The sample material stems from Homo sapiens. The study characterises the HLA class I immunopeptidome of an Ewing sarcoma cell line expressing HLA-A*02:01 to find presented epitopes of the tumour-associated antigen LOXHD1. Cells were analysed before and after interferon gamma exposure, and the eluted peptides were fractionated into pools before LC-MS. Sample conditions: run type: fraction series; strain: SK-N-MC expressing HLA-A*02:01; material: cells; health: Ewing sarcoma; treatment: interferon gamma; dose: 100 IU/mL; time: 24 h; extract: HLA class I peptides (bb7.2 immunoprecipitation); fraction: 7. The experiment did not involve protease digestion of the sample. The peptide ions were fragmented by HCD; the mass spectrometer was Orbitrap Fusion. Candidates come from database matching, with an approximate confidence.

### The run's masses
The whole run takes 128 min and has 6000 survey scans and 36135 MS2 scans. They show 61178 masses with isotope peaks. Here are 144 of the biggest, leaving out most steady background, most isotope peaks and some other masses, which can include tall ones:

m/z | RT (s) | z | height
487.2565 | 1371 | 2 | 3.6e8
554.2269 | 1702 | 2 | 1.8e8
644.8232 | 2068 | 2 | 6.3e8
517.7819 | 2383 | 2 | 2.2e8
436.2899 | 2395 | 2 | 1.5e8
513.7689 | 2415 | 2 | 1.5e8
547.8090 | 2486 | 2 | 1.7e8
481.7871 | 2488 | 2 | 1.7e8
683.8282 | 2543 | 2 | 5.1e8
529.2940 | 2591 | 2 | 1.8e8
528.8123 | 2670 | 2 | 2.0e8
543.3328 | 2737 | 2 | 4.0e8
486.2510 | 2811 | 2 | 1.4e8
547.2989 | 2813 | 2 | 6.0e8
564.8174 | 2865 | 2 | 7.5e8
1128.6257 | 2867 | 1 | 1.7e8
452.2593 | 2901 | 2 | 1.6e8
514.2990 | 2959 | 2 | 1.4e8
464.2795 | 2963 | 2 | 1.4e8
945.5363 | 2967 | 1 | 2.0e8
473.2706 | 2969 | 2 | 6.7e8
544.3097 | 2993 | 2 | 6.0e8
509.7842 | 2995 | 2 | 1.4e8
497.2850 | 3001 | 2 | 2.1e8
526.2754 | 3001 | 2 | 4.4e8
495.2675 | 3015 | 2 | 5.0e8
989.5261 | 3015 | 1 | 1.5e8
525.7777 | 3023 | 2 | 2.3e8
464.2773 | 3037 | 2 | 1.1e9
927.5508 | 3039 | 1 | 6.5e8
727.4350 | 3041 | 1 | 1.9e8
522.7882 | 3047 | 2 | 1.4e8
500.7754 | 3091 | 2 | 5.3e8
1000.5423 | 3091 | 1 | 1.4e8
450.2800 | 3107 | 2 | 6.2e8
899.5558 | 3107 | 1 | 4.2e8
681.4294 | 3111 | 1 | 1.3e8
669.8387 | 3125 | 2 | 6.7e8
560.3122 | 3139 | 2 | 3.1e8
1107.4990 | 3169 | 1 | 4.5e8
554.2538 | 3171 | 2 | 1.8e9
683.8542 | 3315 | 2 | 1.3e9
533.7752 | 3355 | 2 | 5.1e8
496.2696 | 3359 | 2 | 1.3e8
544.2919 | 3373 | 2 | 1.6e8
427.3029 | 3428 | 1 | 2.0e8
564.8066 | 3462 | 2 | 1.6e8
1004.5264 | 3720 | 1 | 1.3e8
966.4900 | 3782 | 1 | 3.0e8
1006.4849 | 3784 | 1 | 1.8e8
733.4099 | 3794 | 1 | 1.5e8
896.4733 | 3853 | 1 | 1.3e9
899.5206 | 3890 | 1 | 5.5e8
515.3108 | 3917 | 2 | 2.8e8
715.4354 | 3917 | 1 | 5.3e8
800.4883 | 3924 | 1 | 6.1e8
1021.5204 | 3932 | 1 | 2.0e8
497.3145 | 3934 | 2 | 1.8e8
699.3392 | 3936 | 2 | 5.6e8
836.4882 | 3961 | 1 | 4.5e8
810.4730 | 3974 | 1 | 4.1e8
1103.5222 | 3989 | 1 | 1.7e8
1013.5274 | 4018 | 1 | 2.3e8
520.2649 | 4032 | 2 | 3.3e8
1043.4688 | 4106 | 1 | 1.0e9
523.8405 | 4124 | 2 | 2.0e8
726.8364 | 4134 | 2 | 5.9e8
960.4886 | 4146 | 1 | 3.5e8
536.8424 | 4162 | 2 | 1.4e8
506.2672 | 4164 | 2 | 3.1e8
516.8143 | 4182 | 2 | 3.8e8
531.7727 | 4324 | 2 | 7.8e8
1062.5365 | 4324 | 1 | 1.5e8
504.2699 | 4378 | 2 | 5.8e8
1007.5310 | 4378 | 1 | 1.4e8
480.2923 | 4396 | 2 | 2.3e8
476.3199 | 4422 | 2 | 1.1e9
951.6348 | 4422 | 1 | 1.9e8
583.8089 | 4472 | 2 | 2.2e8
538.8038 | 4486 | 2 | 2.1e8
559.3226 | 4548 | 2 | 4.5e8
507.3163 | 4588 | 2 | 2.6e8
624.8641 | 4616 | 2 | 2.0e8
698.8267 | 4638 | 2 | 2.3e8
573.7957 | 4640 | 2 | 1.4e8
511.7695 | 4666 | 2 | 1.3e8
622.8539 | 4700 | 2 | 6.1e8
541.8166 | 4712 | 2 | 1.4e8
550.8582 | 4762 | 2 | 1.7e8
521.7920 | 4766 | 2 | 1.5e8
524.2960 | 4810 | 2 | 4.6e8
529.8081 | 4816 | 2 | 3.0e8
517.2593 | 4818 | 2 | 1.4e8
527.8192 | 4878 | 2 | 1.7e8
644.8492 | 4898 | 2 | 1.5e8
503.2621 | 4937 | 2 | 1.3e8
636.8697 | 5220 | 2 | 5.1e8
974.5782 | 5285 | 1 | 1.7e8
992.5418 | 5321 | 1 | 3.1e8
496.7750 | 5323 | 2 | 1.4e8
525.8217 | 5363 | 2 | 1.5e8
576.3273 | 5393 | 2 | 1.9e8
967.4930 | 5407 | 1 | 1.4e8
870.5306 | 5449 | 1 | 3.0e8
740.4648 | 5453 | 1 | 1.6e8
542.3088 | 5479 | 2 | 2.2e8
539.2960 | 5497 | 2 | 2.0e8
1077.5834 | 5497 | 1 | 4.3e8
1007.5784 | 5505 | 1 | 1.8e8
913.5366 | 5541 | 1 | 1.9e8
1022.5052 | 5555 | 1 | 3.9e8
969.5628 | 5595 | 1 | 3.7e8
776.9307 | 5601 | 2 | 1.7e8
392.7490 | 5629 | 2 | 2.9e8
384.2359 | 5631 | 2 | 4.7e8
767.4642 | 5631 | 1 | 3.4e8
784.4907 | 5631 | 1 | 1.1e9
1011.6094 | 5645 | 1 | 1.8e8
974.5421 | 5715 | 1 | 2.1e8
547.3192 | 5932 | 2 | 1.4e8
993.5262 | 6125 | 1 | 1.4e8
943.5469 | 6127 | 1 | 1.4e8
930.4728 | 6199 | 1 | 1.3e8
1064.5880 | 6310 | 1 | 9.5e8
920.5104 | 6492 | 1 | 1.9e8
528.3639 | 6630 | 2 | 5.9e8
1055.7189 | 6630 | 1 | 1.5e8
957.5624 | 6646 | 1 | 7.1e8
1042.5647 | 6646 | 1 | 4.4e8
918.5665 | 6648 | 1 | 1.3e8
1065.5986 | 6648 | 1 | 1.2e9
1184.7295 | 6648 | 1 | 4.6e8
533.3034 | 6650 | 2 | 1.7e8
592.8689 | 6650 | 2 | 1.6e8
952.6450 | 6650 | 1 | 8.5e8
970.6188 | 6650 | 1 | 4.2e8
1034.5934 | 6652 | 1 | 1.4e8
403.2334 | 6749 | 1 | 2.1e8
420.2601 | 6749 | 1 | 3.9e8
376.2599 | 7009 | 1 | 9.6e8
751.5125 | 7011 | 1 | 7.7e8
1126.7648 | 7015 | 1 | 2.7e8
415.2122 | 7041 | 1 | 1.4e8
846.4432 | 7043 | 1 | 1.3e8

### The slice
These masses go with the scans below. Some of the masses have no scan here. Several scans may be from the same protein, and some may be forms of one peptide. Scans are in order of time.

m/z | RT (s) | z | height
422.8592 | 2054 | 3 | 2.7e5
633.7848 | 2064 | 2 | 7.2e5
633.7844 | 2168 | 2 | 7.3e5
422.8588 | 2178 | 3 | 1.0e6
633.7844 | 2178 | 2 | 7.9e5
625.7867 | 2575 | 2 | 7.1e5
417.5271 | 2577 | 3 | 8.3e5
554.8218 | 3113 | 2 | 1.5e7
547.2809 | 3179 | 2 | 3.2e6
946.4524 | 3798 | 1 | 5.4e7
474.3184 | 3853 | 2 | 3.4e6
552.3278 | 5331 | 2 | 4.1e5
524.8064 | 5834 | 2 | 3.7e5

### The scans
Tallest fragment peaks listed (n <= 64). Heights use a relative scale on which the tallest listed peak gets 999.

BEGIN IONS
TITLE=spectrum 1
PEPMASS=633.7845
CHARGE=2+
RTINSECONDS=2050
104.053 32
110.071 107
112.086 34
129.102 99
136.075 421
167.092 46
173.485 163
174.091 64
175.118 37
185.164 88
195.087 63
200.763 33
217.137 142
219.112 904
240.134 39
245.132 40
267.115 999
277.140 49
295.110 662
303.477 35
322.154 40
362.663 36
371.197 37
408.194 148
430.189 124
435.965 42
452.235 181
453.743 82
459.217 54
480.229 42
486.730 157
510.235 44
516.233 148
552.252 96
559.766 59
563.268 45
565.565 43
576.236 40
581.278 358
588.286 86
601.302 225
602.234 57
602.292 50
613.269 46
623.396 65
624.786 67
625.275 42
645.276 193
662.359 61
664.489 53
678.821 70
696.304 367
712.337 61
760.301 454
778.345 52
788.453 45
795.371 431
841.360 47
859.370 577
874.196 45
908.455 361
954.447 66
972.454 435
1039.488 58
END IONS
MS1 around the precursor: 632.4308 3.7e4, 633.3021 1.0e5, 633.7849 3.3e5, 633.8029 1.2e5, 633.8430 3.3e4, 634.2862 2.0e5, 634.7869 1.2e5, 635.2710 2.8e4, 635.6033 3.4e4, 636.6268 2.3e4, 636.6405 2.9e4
Top hit: YMIVDEGHRM(ox)
Match probability: 0.99
Assigned peaks: [(322.154, "y2"), (459.217, "y3"), (516.233, "y4"), (645.276, "y5"), (760.301, "y6"), (859.370, "y7"), (430.189, "y7++"), (972.454, "y8"), (486.730, "y8++"), (552.252, "y9++"), (295.110, "b2"), (408.194, "b3"), (452.235, "y4-CH4SO"), (581.278, "y5-CH4SO"), (696.304, "y6-CH4SO"), (795.371, "y7-CH4SO"), (841.360, "y7-H2O"), (908.455, "y8-CH4SO"), (954.447, "y8-H2O"), (267.115, "a2"), (625.275, "prec-NH3++"), (167.092, "int GH-CO"), (195.087, "int GH"), (217.137, "int MI-CO"), (245.132, "int MI"), (480.229, "int EGHR"), (104.053, "immonium M"), (110.071, "immonium H"), (112.086, "immonium R-NH3"), (136.075, "immonium Y")]

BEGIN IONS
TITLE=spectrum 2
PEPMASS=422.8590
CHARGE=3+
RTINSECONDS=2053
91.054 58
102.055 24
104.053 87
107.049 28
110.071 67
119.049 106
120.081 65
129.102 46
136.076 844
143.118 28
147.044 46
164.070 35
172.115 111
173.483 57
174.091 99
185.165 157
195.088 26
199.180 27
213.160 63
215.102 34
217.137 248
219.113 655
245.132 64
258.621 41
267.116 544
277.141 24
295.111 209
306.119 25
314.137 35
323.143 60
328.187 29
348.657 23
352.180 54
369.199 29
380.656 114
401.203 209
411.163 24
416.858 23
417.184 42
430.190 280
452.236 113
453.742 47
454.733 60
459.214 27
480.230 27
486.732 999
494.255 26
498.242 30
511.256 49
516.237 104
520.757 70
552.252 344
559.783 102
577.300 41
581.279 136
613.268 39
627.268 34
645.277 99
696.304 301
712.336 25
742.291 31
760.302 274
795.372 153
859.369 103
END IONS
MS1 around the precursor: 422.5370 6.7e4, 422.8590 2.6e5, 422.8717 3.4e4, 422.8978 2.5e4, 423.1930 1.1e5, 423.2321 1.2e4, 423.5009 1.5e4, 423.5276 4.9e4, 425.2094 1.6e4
The same neutral mass as scan 1, at another charge and at about the same time. Shared peaks include scan 1's y3, y4, y5, y6, y7, y7++, y8++ and y9++.
Top hit: YMIVDEGHRM(ox)
Match probability: 0.99
Assigned peaks: [(459.214, "y3"), (516.237, "y4"), (258.621, "y4++"), (645.277, "y5"), (323.143, "y5++"), (760.302, "y6"), (380.656, "y6++"), (859.369, "y7"), (430.190, "y7++"), (486.732, "y8++"), (552.252, "y9++"), (295.111, "b2"), (452.236, "y4-CH4SO"), (581.279, "y5-CH4SO"), (627.268, "y5-H2O"), (314.137, "y5-H2O++"), (696.304, "y6-CH4SO"), (742.291, "y6-H2O"), (348.657, "y6-CH4SO++"), (795.372, "y7-CH4SO"), (454.733, "y8-CH4SO++"), (267.116, "a2"), (416.858, "prec-H2O+++"), (417.184, "prec-NH3+++"), (185.165, "int IV-CO"), (195.088, "int GH"), (213.160, "int IV"), (215.102, "int VD"), (217.137, "int MI-CO"), (245.132, "int MI"), (328.187, "int IVD"), (480.230, "int EGHR"), (102.055, "immonium E"), (104.053, "immonium M"), (110.071, "immonium H"), (136.076, "immonium Y")]

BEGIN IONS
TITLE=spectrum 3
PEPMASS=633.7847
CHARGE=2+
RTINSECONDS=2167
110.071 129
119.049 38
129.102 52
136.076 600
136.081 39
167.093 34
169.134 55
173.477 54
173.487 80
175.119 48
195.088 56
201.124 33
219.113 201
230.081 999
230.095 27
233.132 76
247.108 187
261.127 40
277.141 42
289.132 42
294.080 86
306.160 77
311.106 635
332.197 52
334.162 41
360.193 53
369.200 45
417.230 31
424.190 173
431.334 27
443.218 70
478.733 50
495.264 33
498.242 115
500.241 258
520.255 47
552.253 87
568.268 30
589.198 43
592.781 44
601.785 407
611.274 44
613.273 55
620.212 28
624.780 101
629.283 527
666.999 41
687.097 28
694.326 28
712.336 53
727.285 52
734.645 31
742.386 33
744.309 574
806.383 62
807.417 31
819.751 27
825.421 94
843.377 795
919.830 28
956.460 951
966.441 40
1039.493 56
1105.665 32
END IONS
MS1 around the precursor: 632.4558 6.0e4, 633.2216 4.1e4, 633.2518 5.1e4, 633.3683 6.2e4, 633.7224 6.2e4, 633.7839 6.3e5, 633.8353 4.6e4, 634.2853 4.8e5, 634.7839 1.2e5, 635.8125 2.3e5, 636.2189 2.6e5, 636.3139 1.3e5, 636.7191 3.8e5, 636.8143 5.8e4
Top hit: YM(ox)IVDEGHRM
Match probability: 0.99
Assigned peaks: [(306.160, "y2"), (443.218, "y3"), (500.241, "y4"), (629.283, "y5"), (744.309, "y6"), (843.377, "y7"), (956.460, "y8"), (478.733, "y8++"), (552.253, "y9++"), (311.106, "b2"), (424.190, "b3"), (289.132, "y2-NH3"), (611.274, "y5-H2O"), (727.285, "y6-NH3"), (1039.493, "y9-CH4SO"), (520.255, "y9-CH4SO++"), (247.108, "b2-CH4SO"), (360.193, "b3-CH4SO"), (601.785, "prec-CH4SO++"), (624.780, "prec-H2O++"), (167.093, "int GH-CO"), (195.088, "int GH"), (233.132, "int M(ox)I-CO"), (261.127, "int M(ox)I"), (110.071, "immonium H"), (136.076, "immonium Y")]

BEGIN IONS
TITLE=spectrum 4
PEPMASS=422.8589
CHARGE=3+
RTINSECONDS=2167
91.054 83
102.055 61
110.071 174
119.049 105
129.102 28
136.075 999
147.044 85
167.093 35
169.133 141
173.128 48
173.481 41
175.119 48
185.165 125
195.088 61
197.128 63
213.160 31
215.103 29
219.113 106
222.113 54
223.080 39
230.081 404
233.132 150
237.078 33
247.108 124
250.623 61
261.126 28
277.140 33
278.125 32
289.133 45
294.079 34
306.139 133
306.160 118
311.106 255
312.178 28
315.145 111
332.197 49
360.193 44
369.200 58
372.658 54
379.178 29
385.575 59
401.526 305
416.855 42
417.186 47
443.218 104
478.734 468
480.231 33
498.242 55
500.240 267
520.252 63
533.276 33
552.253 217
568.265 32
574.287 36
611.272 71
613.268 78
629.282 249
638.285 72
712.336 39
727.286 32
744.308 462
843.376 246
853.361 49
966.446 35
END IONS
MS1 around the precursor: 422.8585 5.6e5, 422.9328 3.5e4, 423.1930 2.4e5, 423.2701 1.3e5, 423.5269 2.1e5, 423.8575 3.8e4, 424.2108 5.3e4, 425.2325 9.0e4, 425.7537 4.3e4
Same neutral mass as scan 3, in a different charge state and at about the same time. Recurring here: that scan's y2, y3, y4, y5, y6, y7, y8++ and y9++.
Top hit: YM(ox)IVDEGHRM
Match probability: 0.99
Assigned peaks: [(306.160, "y2"), (443.218, "y3"), (222.113, "y3++"), (500.240, "y4"), (250.623, "y4++"), (629.282, "y5"), (315.145, "y5++"), (744.308, "y6"), (372.658, "y6++"), (843.376, "y7"), (478.734, "y8++"), (552.253, "y9++"), (311.106, "b2"), (638.285, "b5"), (289.133, "y2-NH3"), (611.272, "y5-H2O"), (306.139, "y5-H2O++"), (727.286, "y6-NH3"), (520.252, "y9-CH4SO++"), (247.108, "b2-CH4SO"), (360.193, "b3-CH4SO"), (574.287, "b5-CH4SO"), (401.526, "prec-CH4SO+++"), (416.855, "prec-H2O+++"), (417.186, "prec-NH3+++"), (167.093, "int GH-CO"), (185.165, "int IV-CO"), (195.088, "int GH"), (213.160, "int IV"), (215.103, "int VD"), (233.132, "int M(ox)I-CO"), (261.126, "int M(ox)I"), (480.231, "int EGHR"), (102.055, "immonium E"), (110.071, "immonium H"), (136.075, "immonium Y")]

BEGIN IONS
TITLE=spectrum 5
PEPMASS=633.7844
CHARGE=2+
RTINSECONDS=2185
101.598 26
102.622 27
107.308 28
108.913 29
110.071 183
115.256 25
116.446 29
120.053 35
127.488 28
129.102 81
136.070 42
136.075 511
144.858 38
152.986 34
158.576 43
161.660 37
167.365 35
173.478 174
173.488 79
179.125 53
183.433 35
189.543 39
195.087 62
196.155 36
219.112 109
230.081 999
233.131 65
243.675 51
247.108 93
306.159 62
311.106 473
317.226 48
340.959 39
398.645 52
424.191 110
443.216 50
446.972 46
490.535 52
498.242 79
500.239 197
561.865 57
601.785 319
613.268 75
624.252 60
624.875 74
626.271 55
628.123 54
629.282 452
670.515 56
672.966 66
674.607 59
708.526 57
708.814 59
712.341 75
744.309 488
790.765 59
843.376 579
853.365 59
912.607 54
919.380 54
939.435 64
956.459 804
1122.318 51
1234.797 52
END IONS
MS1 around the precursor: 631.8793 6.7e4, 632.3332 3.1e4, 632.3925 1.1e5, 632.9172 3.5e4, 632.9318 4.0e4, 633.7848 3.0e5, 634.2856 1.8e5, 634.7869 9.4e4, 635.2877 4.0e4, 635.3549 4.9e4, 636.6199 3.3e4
The same precursor as scan 3 and at about the same time. Shared peaks include that scan's b3, y2, y3, y4, y5, y6, y7 and y8.
Top hit: YM(ox)IVDEGHRM
Match probability: 0.99
Assigned peaks: [(306.159, "y2"), (443.216, "y3"), (500.239, "y4"), (629.282, "y5"), (744.309, "y6"), (843.376, "y7"), (956.459, "y8"), (311.106, "b2"), (424.191, "b3"), (939.435, "y8-NH3"), (247.108, "b2-CH4SO"), (601.785, "prec-CH4SO++"), (195.087, "int GH"), (110.071, "immonium H"), (136.075, "immonium Y")]

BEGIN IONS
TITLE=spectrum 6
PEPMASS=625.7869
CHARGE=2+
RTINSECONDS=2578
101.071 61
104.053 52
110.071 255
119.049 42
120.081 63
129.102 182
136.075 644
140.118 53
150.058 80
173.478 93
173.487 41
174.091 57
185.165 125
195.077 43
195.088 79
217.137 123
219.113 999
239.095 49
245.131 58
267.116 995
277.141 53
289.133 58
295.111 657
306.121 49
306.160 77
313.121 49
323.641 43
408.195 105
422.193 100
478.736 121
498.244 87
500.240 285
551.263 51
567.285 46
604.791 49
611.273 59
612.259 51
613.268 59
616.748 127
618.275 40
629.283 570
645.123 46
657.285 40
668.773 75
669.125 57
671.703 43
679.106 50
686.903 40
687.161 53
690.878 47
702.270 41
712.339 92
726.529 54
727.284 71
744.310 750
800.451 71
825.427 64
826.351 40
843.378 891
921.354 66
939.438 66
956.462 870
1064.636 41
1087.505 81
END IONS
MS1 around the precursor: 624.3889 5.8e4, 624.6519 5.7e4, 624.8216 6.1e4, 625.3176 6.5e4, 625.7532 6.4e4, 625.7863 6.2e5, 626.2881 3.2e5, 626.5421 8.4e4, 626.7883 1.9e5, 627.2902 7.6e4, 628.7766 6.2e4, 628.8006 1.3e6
Compared with scan 5, this peptide measures about 16.00 Da lighter. The peaks in common include that scan's y2, y4, y5, y6, y7 and y8. Moved by the same mass: that scan's b2 to 295.111, b3 to 408.195.
Top hit: YMIVDEGHRM
Match probability: 0.99
Assigned peaks: [(150.058, "y1"), (306.160, "y2"), (500.240, "y4"), (629.283, "y5"), (744.310, "y6"), (843.378, "y7"), (422.193, "y7++"), (956.462, "y8"), (478.736, "y8++"), (1087.505, "y9"), (295.111, "b2"), (408.195, "b3"), (551.263, "b9++"), (289.133, "y2-NH3"), (611.273, "y5-H2O"), (612.259, "y5-NH3"), (727.284, "y6-NH3"), (826.351, "y7-NH3"), (939.438, "y8-NH3"), (267.116, "a2"), (195.088, "int GH"), (217.137, "int MI-CO"), (245.131, "int MI"), (104.053, "immonium M"), (110.071, "immonium H"), (136.075, "immonium Y")]

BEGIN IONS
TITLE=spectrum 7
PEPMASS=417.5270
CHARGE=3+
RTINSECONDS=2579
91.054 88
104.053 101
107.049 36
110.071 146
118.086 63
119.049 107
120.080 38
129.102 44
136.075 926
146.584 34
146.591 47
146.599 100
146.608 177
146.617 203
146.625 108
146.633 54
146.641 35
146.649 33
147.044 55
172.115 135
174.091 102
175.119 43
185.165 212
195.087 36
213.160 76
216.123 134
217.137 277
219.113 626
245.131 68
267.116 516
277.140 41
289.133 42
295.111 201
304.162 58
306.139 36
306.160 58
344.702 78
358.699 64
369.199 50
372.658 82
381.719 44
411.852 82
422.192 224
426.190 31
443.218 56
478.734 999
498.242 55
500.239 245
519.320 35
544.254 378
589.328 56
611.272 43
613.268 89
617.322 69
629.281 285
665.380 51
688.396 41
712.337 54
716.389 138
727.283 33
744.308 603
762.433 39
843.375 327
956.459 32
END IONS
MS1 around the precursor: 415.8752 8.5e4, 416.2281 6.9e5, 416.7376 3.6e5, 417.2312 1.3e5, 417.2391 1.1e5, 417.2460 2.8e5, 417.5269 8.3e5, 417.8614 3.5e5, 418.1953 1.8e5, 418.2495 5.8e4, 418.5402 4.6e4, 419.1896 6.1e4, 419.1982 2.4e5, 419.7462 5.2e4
Same neutral mass as scan 6, in a different charge state and at about the same time. Shared peaks include scan 6's y2, y4, y5, y6, y7, y7++, y8 and y8++.
Top hit: YMIVDEGHRM
Match probability: 0.99
Assigned peaks: [(306.160, "y2"), (443.218, "y3"), (500.239, "y4"), (629.281, "y5"), (744.308, "y6"), (372.658, "y6++"), (843.375, "y7"), (422.192, "y7++"), (956.459, "y8"), (478.734, "y8++"), (544.254, "y9++"), (295.111, "b2"), (289.133, "y2-NH3"), (426.190, "y3-NH3"), (611.272, "y5-H2O"), (306.139, "y5-H2O++"), (727.283, "y6-NH3"), (267.116, "a2"), (411.852, "prec-NH3+++"), (185.165, "int IV-CO"), (195.087, "int GH"), (213.160, "int IV"), (217.137, "int MI-CO"), (245.131, "int MI"), (104.053, "immonium M"), (110.071, "immonium H"), (136.075, "immonium Y")]

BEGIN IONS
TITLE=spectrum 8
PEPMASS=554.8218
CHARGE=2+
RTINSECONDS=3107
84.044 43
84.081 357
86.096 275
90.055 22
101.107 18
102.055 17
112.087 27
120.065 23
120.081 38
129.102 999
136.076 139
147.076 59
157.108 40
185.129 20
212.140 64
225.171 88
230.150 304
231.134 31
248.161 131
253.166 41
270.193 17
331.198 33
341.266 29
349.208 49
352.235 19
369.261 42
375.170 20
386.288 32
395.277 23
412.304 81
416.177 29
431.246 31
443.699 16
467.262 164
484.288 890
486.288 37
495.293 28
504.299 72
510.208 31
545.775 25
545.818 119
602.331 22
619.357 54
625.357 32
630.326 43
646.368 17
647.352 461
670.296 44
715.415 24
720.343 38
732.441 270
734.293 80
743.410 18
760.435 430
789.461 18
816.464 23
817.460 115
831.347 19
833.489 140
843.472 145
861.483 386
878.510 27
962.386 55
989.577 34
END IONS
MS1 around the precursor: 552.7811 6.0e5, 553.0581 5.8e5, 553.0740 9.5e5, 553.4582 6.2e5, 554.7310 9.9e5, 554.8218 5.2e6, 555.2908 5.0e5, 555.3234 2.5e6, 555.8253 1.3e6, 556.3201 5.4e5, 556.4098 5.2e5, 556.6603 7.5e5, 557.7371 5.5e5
Top hit: RLVDYITKT
Match probability: 0.99
Assigned peaks: [(120.065, "y1"), (248.161, "y2"), (349.208, "y3"), (625.357, "y5"), (270.193, "b2"), (369.261, "b3"), (484.288, "b4"), (647.352, "b5"), (760.435, "b6"), (861.483, "b7"), (431.246, "b7++"), (989.577, "b8"), (495.293, "b8++"), (102.055, "y1-H2O"), (230.150, "y2-H2O"), (231.134, "y2-NH3"), (331.198, "y3-H2O"), (253.166, "b2-NH3"), (352.235, "b3-NH3"), (467.262, "b4-NH3"), (630.326, "b5-NH3"), (743.410, "b6-NH3"), (843.472, "b7-H2O"), (486.288, "b8-H2O++"), (341.266, "a3"), (619.357, "a5"), (732.441, "a6"), (833.489, "a7"), (545.818, "prec-H2O++"), (84.081, "immonium K-NH3"), (86.096, "immonium L/I"), (101.107, "immonium K"), (112.087, "immonium R-NH3"), (136.076, "immonium Y")]

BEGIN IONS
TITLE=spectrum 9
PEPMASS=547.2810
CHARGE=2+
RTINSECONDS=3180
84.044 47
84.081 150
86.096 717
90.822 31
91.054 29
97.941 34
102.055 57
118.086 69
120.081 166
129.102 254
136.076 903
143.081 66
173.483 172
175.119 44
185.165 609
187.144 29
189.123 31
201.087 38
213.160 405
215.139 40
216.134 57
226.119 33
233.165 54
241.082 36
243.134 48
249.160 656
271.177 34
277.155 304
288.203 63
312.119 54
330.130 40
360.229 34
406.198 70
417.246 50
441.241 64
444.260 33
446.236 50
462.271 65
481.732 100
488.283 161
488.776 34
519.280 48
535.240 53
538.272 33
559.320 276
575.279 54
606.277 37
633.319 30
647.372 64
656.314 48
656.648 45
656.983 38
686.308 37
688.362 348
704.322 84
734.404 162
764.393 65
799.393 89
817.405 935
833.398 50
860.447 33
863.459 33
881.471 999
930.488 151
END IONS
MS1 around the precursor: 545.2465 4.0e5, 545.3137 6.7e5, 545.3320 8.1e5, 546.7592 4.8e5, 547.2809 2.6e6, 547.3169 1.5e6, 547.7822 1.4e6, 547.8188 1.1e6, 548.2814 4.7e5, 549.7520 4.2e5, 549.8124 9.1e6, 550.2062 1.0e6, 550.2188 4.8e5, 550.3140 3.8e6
Top hit: YLEEAAERL
Match probability: 0.99
Assigned peaks: [(288.203, "y2"), (417.246, "y3"), (488.283, "y4"), (559.320, "y5"), (688.362, "y6"), (817.405, "y7"), (930.488, "y8"), (277.155, "b2"), (406.198, "b3"), (535.240, "b4"), (606.277, "b5"), (481.732, "b8++"), (271.177, "y2-NH3"), (799.393, "y7-H2O"), (249.160, "a2"), (538.272, "prec-H2O++"), (143.081, "int AA"), (201.087, "int EA"), (215.139, "int LE-CO"), (243.134, "int LE"), (312.119, "int EEA-H2O"), (330.130, "int EEA"), (84.044, "immonium E-H2O"), (86.096, "immonium L/I"), (102.055, "immonium E"), (136.076, "immonium Y")]

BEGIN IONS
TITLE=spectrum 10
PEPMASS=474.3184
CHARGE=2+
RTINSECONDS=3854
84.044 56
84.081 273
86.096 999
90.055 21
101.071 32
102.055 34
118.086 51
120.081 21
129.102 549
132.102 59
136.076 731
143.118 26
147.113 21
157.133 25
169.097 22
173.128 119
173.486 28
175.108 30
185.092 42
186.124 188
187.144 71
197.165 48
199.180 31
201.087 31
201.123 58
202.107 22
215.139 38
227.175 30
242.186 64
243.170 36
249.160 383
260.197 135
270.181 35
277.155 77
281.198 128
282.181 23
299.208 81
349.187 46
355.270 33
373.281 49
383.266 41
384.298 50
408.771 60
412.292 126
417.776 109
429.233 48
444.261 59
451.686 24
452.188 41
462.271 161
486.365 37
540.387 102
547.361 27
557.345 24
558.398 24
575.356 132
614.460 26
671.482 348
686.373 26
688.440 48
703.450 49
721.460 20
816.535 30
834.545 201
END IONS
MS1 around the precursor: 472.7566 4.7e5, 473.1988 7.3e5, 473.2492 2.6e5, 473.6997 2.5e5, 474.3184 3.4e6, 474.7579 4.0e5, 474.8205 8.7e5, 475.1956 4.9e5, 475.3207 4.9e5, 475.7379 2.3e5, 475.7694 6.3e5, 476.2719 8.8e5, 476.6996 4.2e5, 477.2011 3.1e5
Top hit: LYGKLLKL
Match probability: 0.98
Assigned peaks: [(132.102, "y1"), (260.197, "y2"), (373.281, "y3"), (486.365, "y4"), (614.460, "y5"), (671.482, "y6"), (834.545, "y7"), (417.776, "y7++"), (277.155, "b2"), (462.271, "b4"), (575.356, "b5"), (688.440, "b6"), (816.535, "b7"), (408.771, "b7++"), (242.186, "y2-H2O"), (243.170, "y2-NH3"), (355.270, "y3-H2O"), (444.261, "b4-H2O"), (557.345, "b5-H2O"), (249.160, "a2"), (547.361, "a5"), (186.124, "int GK"), (199.180, "int LL-CO"), (227.175, "int LL"), (299.208, "int GKL"), (349.187, "int YGK"), (412.292, "int GKLL"), (84.081, "immonium K-NH3"), (86.096, "immonium L/I"), (136.076, "immonium Y")]

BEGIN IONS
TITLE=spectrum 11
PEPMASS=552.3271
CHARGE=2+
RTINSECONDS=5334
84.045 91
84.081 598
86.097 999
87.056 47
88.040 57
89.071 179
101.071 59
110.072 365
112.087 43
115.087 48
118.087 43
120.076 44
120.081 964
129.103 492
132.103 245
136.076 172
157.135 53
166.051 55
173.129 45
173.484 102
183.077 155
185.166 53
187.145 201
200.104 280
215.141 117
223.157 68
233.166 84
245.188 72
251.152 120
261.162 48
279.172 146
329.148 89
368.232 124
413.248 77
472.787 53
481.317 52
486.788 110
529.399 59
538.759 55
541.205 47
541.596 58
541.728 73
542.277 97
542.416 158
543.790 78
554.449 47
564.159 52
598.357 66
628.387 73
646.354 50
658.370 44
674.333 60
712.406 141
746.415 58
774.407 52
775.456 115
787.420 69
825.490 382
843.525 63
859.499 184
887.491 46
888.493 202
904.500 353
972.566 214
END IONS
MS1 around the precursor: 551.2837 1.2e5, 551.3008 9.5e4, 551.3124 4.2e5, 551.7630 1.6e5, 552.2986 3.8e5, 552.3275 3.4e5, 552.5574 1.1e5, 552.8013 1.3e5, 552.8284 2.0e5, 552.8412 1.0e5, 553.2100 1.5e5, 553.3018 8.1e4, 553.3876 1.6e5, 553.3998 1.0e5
Top hit: KLDQINLFL
Match probability: 0.80
Assigned peaks: [(132.103, "y1"), (279.172, "y2"), (598.357, "b5"), (712.406, "b6"), (825.490, "b7"), (413.248, "b7++"), (972.566, "b8"), (486.788, "b8++"), (261.162, "y2-H2O"), (84.045, "immonium Q-NH3"), (84.081, "immonium K-NH3"), (86.097, "immonium L/I"), (87.056, "immonium N"), (88.040, "immonium D"), (101.071, "immonium Q"), (120.081, "immonium F")]

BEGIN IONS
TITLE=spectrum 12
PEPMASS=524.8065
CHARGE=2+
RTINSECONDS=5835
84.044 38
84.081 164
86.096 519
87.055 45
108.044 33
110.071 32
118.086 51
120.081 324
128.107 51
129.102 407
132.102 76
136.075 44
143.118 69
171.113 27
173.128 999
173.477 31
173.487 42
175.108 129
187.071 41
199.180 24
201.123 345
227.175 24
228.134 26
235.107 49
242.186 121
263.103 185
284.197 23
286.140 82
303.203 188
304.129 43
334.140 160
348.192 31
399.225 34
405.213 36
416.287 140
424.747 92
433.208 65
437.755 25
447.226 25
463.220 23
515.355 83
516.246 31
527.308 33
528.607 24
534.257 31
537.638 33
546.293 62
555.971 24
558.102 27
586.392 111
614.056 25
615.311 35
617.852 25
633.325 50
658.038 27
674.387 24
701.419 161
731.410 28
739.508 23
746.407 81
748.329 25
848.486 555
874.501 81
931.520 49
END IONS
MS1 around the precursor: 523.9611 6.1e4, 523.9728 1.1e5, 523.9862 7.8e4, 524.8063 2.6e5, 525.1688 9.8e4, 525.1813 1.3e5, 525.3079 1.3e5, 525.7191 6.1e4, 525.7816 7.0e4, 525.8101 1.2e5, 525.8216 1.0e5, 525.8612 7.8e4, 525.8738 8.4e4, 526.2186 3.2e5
Top hit: SIFDAVLKGV
Match probability: 0.99
Assigned peaks: [(118.086, "y1"), (175.108, "y2"), (303.203, "y3"), (416.287, "y4"), (515.355, "y5"), (586.392, "y6"), (701.419, "y7"), (848.486, "y8"), (424.747, "y8++"), (201.123, "b2"), (348.192, "b3"), (463.220, "b4"), (534.257, "b5"), (633.325, "b6"), (746.407, "b7"), (874.501, "b8"), (437.755, "b8++"), (931.520, "b9"), (516.246, "b5-H2O"), (615.311, "b6-H2O"), (173.128, "a2"), (143.118, "int AV-CO"), (171.113, "int AV"), (187.071, "int DA"), (235.107, "int FD-CO"), (242.186, "int LK"), (263.103, "int FD"), (284.197, "int AVL"), (286.140, "int DAV"), (334.140, "int FDA"), (399.225, "int DAVL"), (433.208, "int FDAV"), (447.226, "int IFDA"), (84.081, "immonium K-NH3"), (86.096, "immonium L/I"), (120.081, "immonium F")]

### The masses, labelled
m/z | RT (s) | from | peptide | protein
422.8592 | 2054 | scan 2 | YMIVDEGHRM(ox) | SMARCA4 (or a close relative)
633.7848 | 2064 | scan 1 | YMIVDEGHRM(ox) | SMARCA4 (or a close relative)
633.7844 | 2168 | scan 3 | YM(ox)IVDEGHRM | SMARCA4 (or a close relative)
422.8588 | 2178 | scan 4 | YM(ox)IVDEGHRM | SMARCA4 (or a close relative)
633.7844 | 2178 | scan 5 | YM(ox)IVDEGHRM | SMARCA4 (or a close relative)
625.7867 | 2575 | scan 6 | YMIVDEGHRM | SMARCA4 (or a close relative)
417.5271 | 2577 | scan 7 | YMIVDEGHRM | SMARCA4 (or a close relative)
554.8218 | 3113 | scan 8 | RLVDYITKT | VPS13B
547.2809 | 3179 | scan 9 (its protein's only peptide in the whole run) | YLEEAAERL | PUSL1 (rests on one peptide)
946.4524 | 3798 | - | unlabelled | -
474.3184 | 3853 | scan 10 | LYGKLLKL | VPS13B
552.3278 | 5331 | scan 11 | KLDQINLFL (uncertain) | VPS13B, if the peptide is right
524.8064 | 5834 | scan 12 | SIFDAVLKGV | VPS13B

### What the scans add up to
- Scans 8, 10 and 12: 3 peptides of Intermembrane lipid transfer protein VPS13B (VPS13B, Q7Z7G8). These scans cover residues 767-774, 1978-1987 and 3955-3963 of its 4022 residues. Scan 11 may belong here too.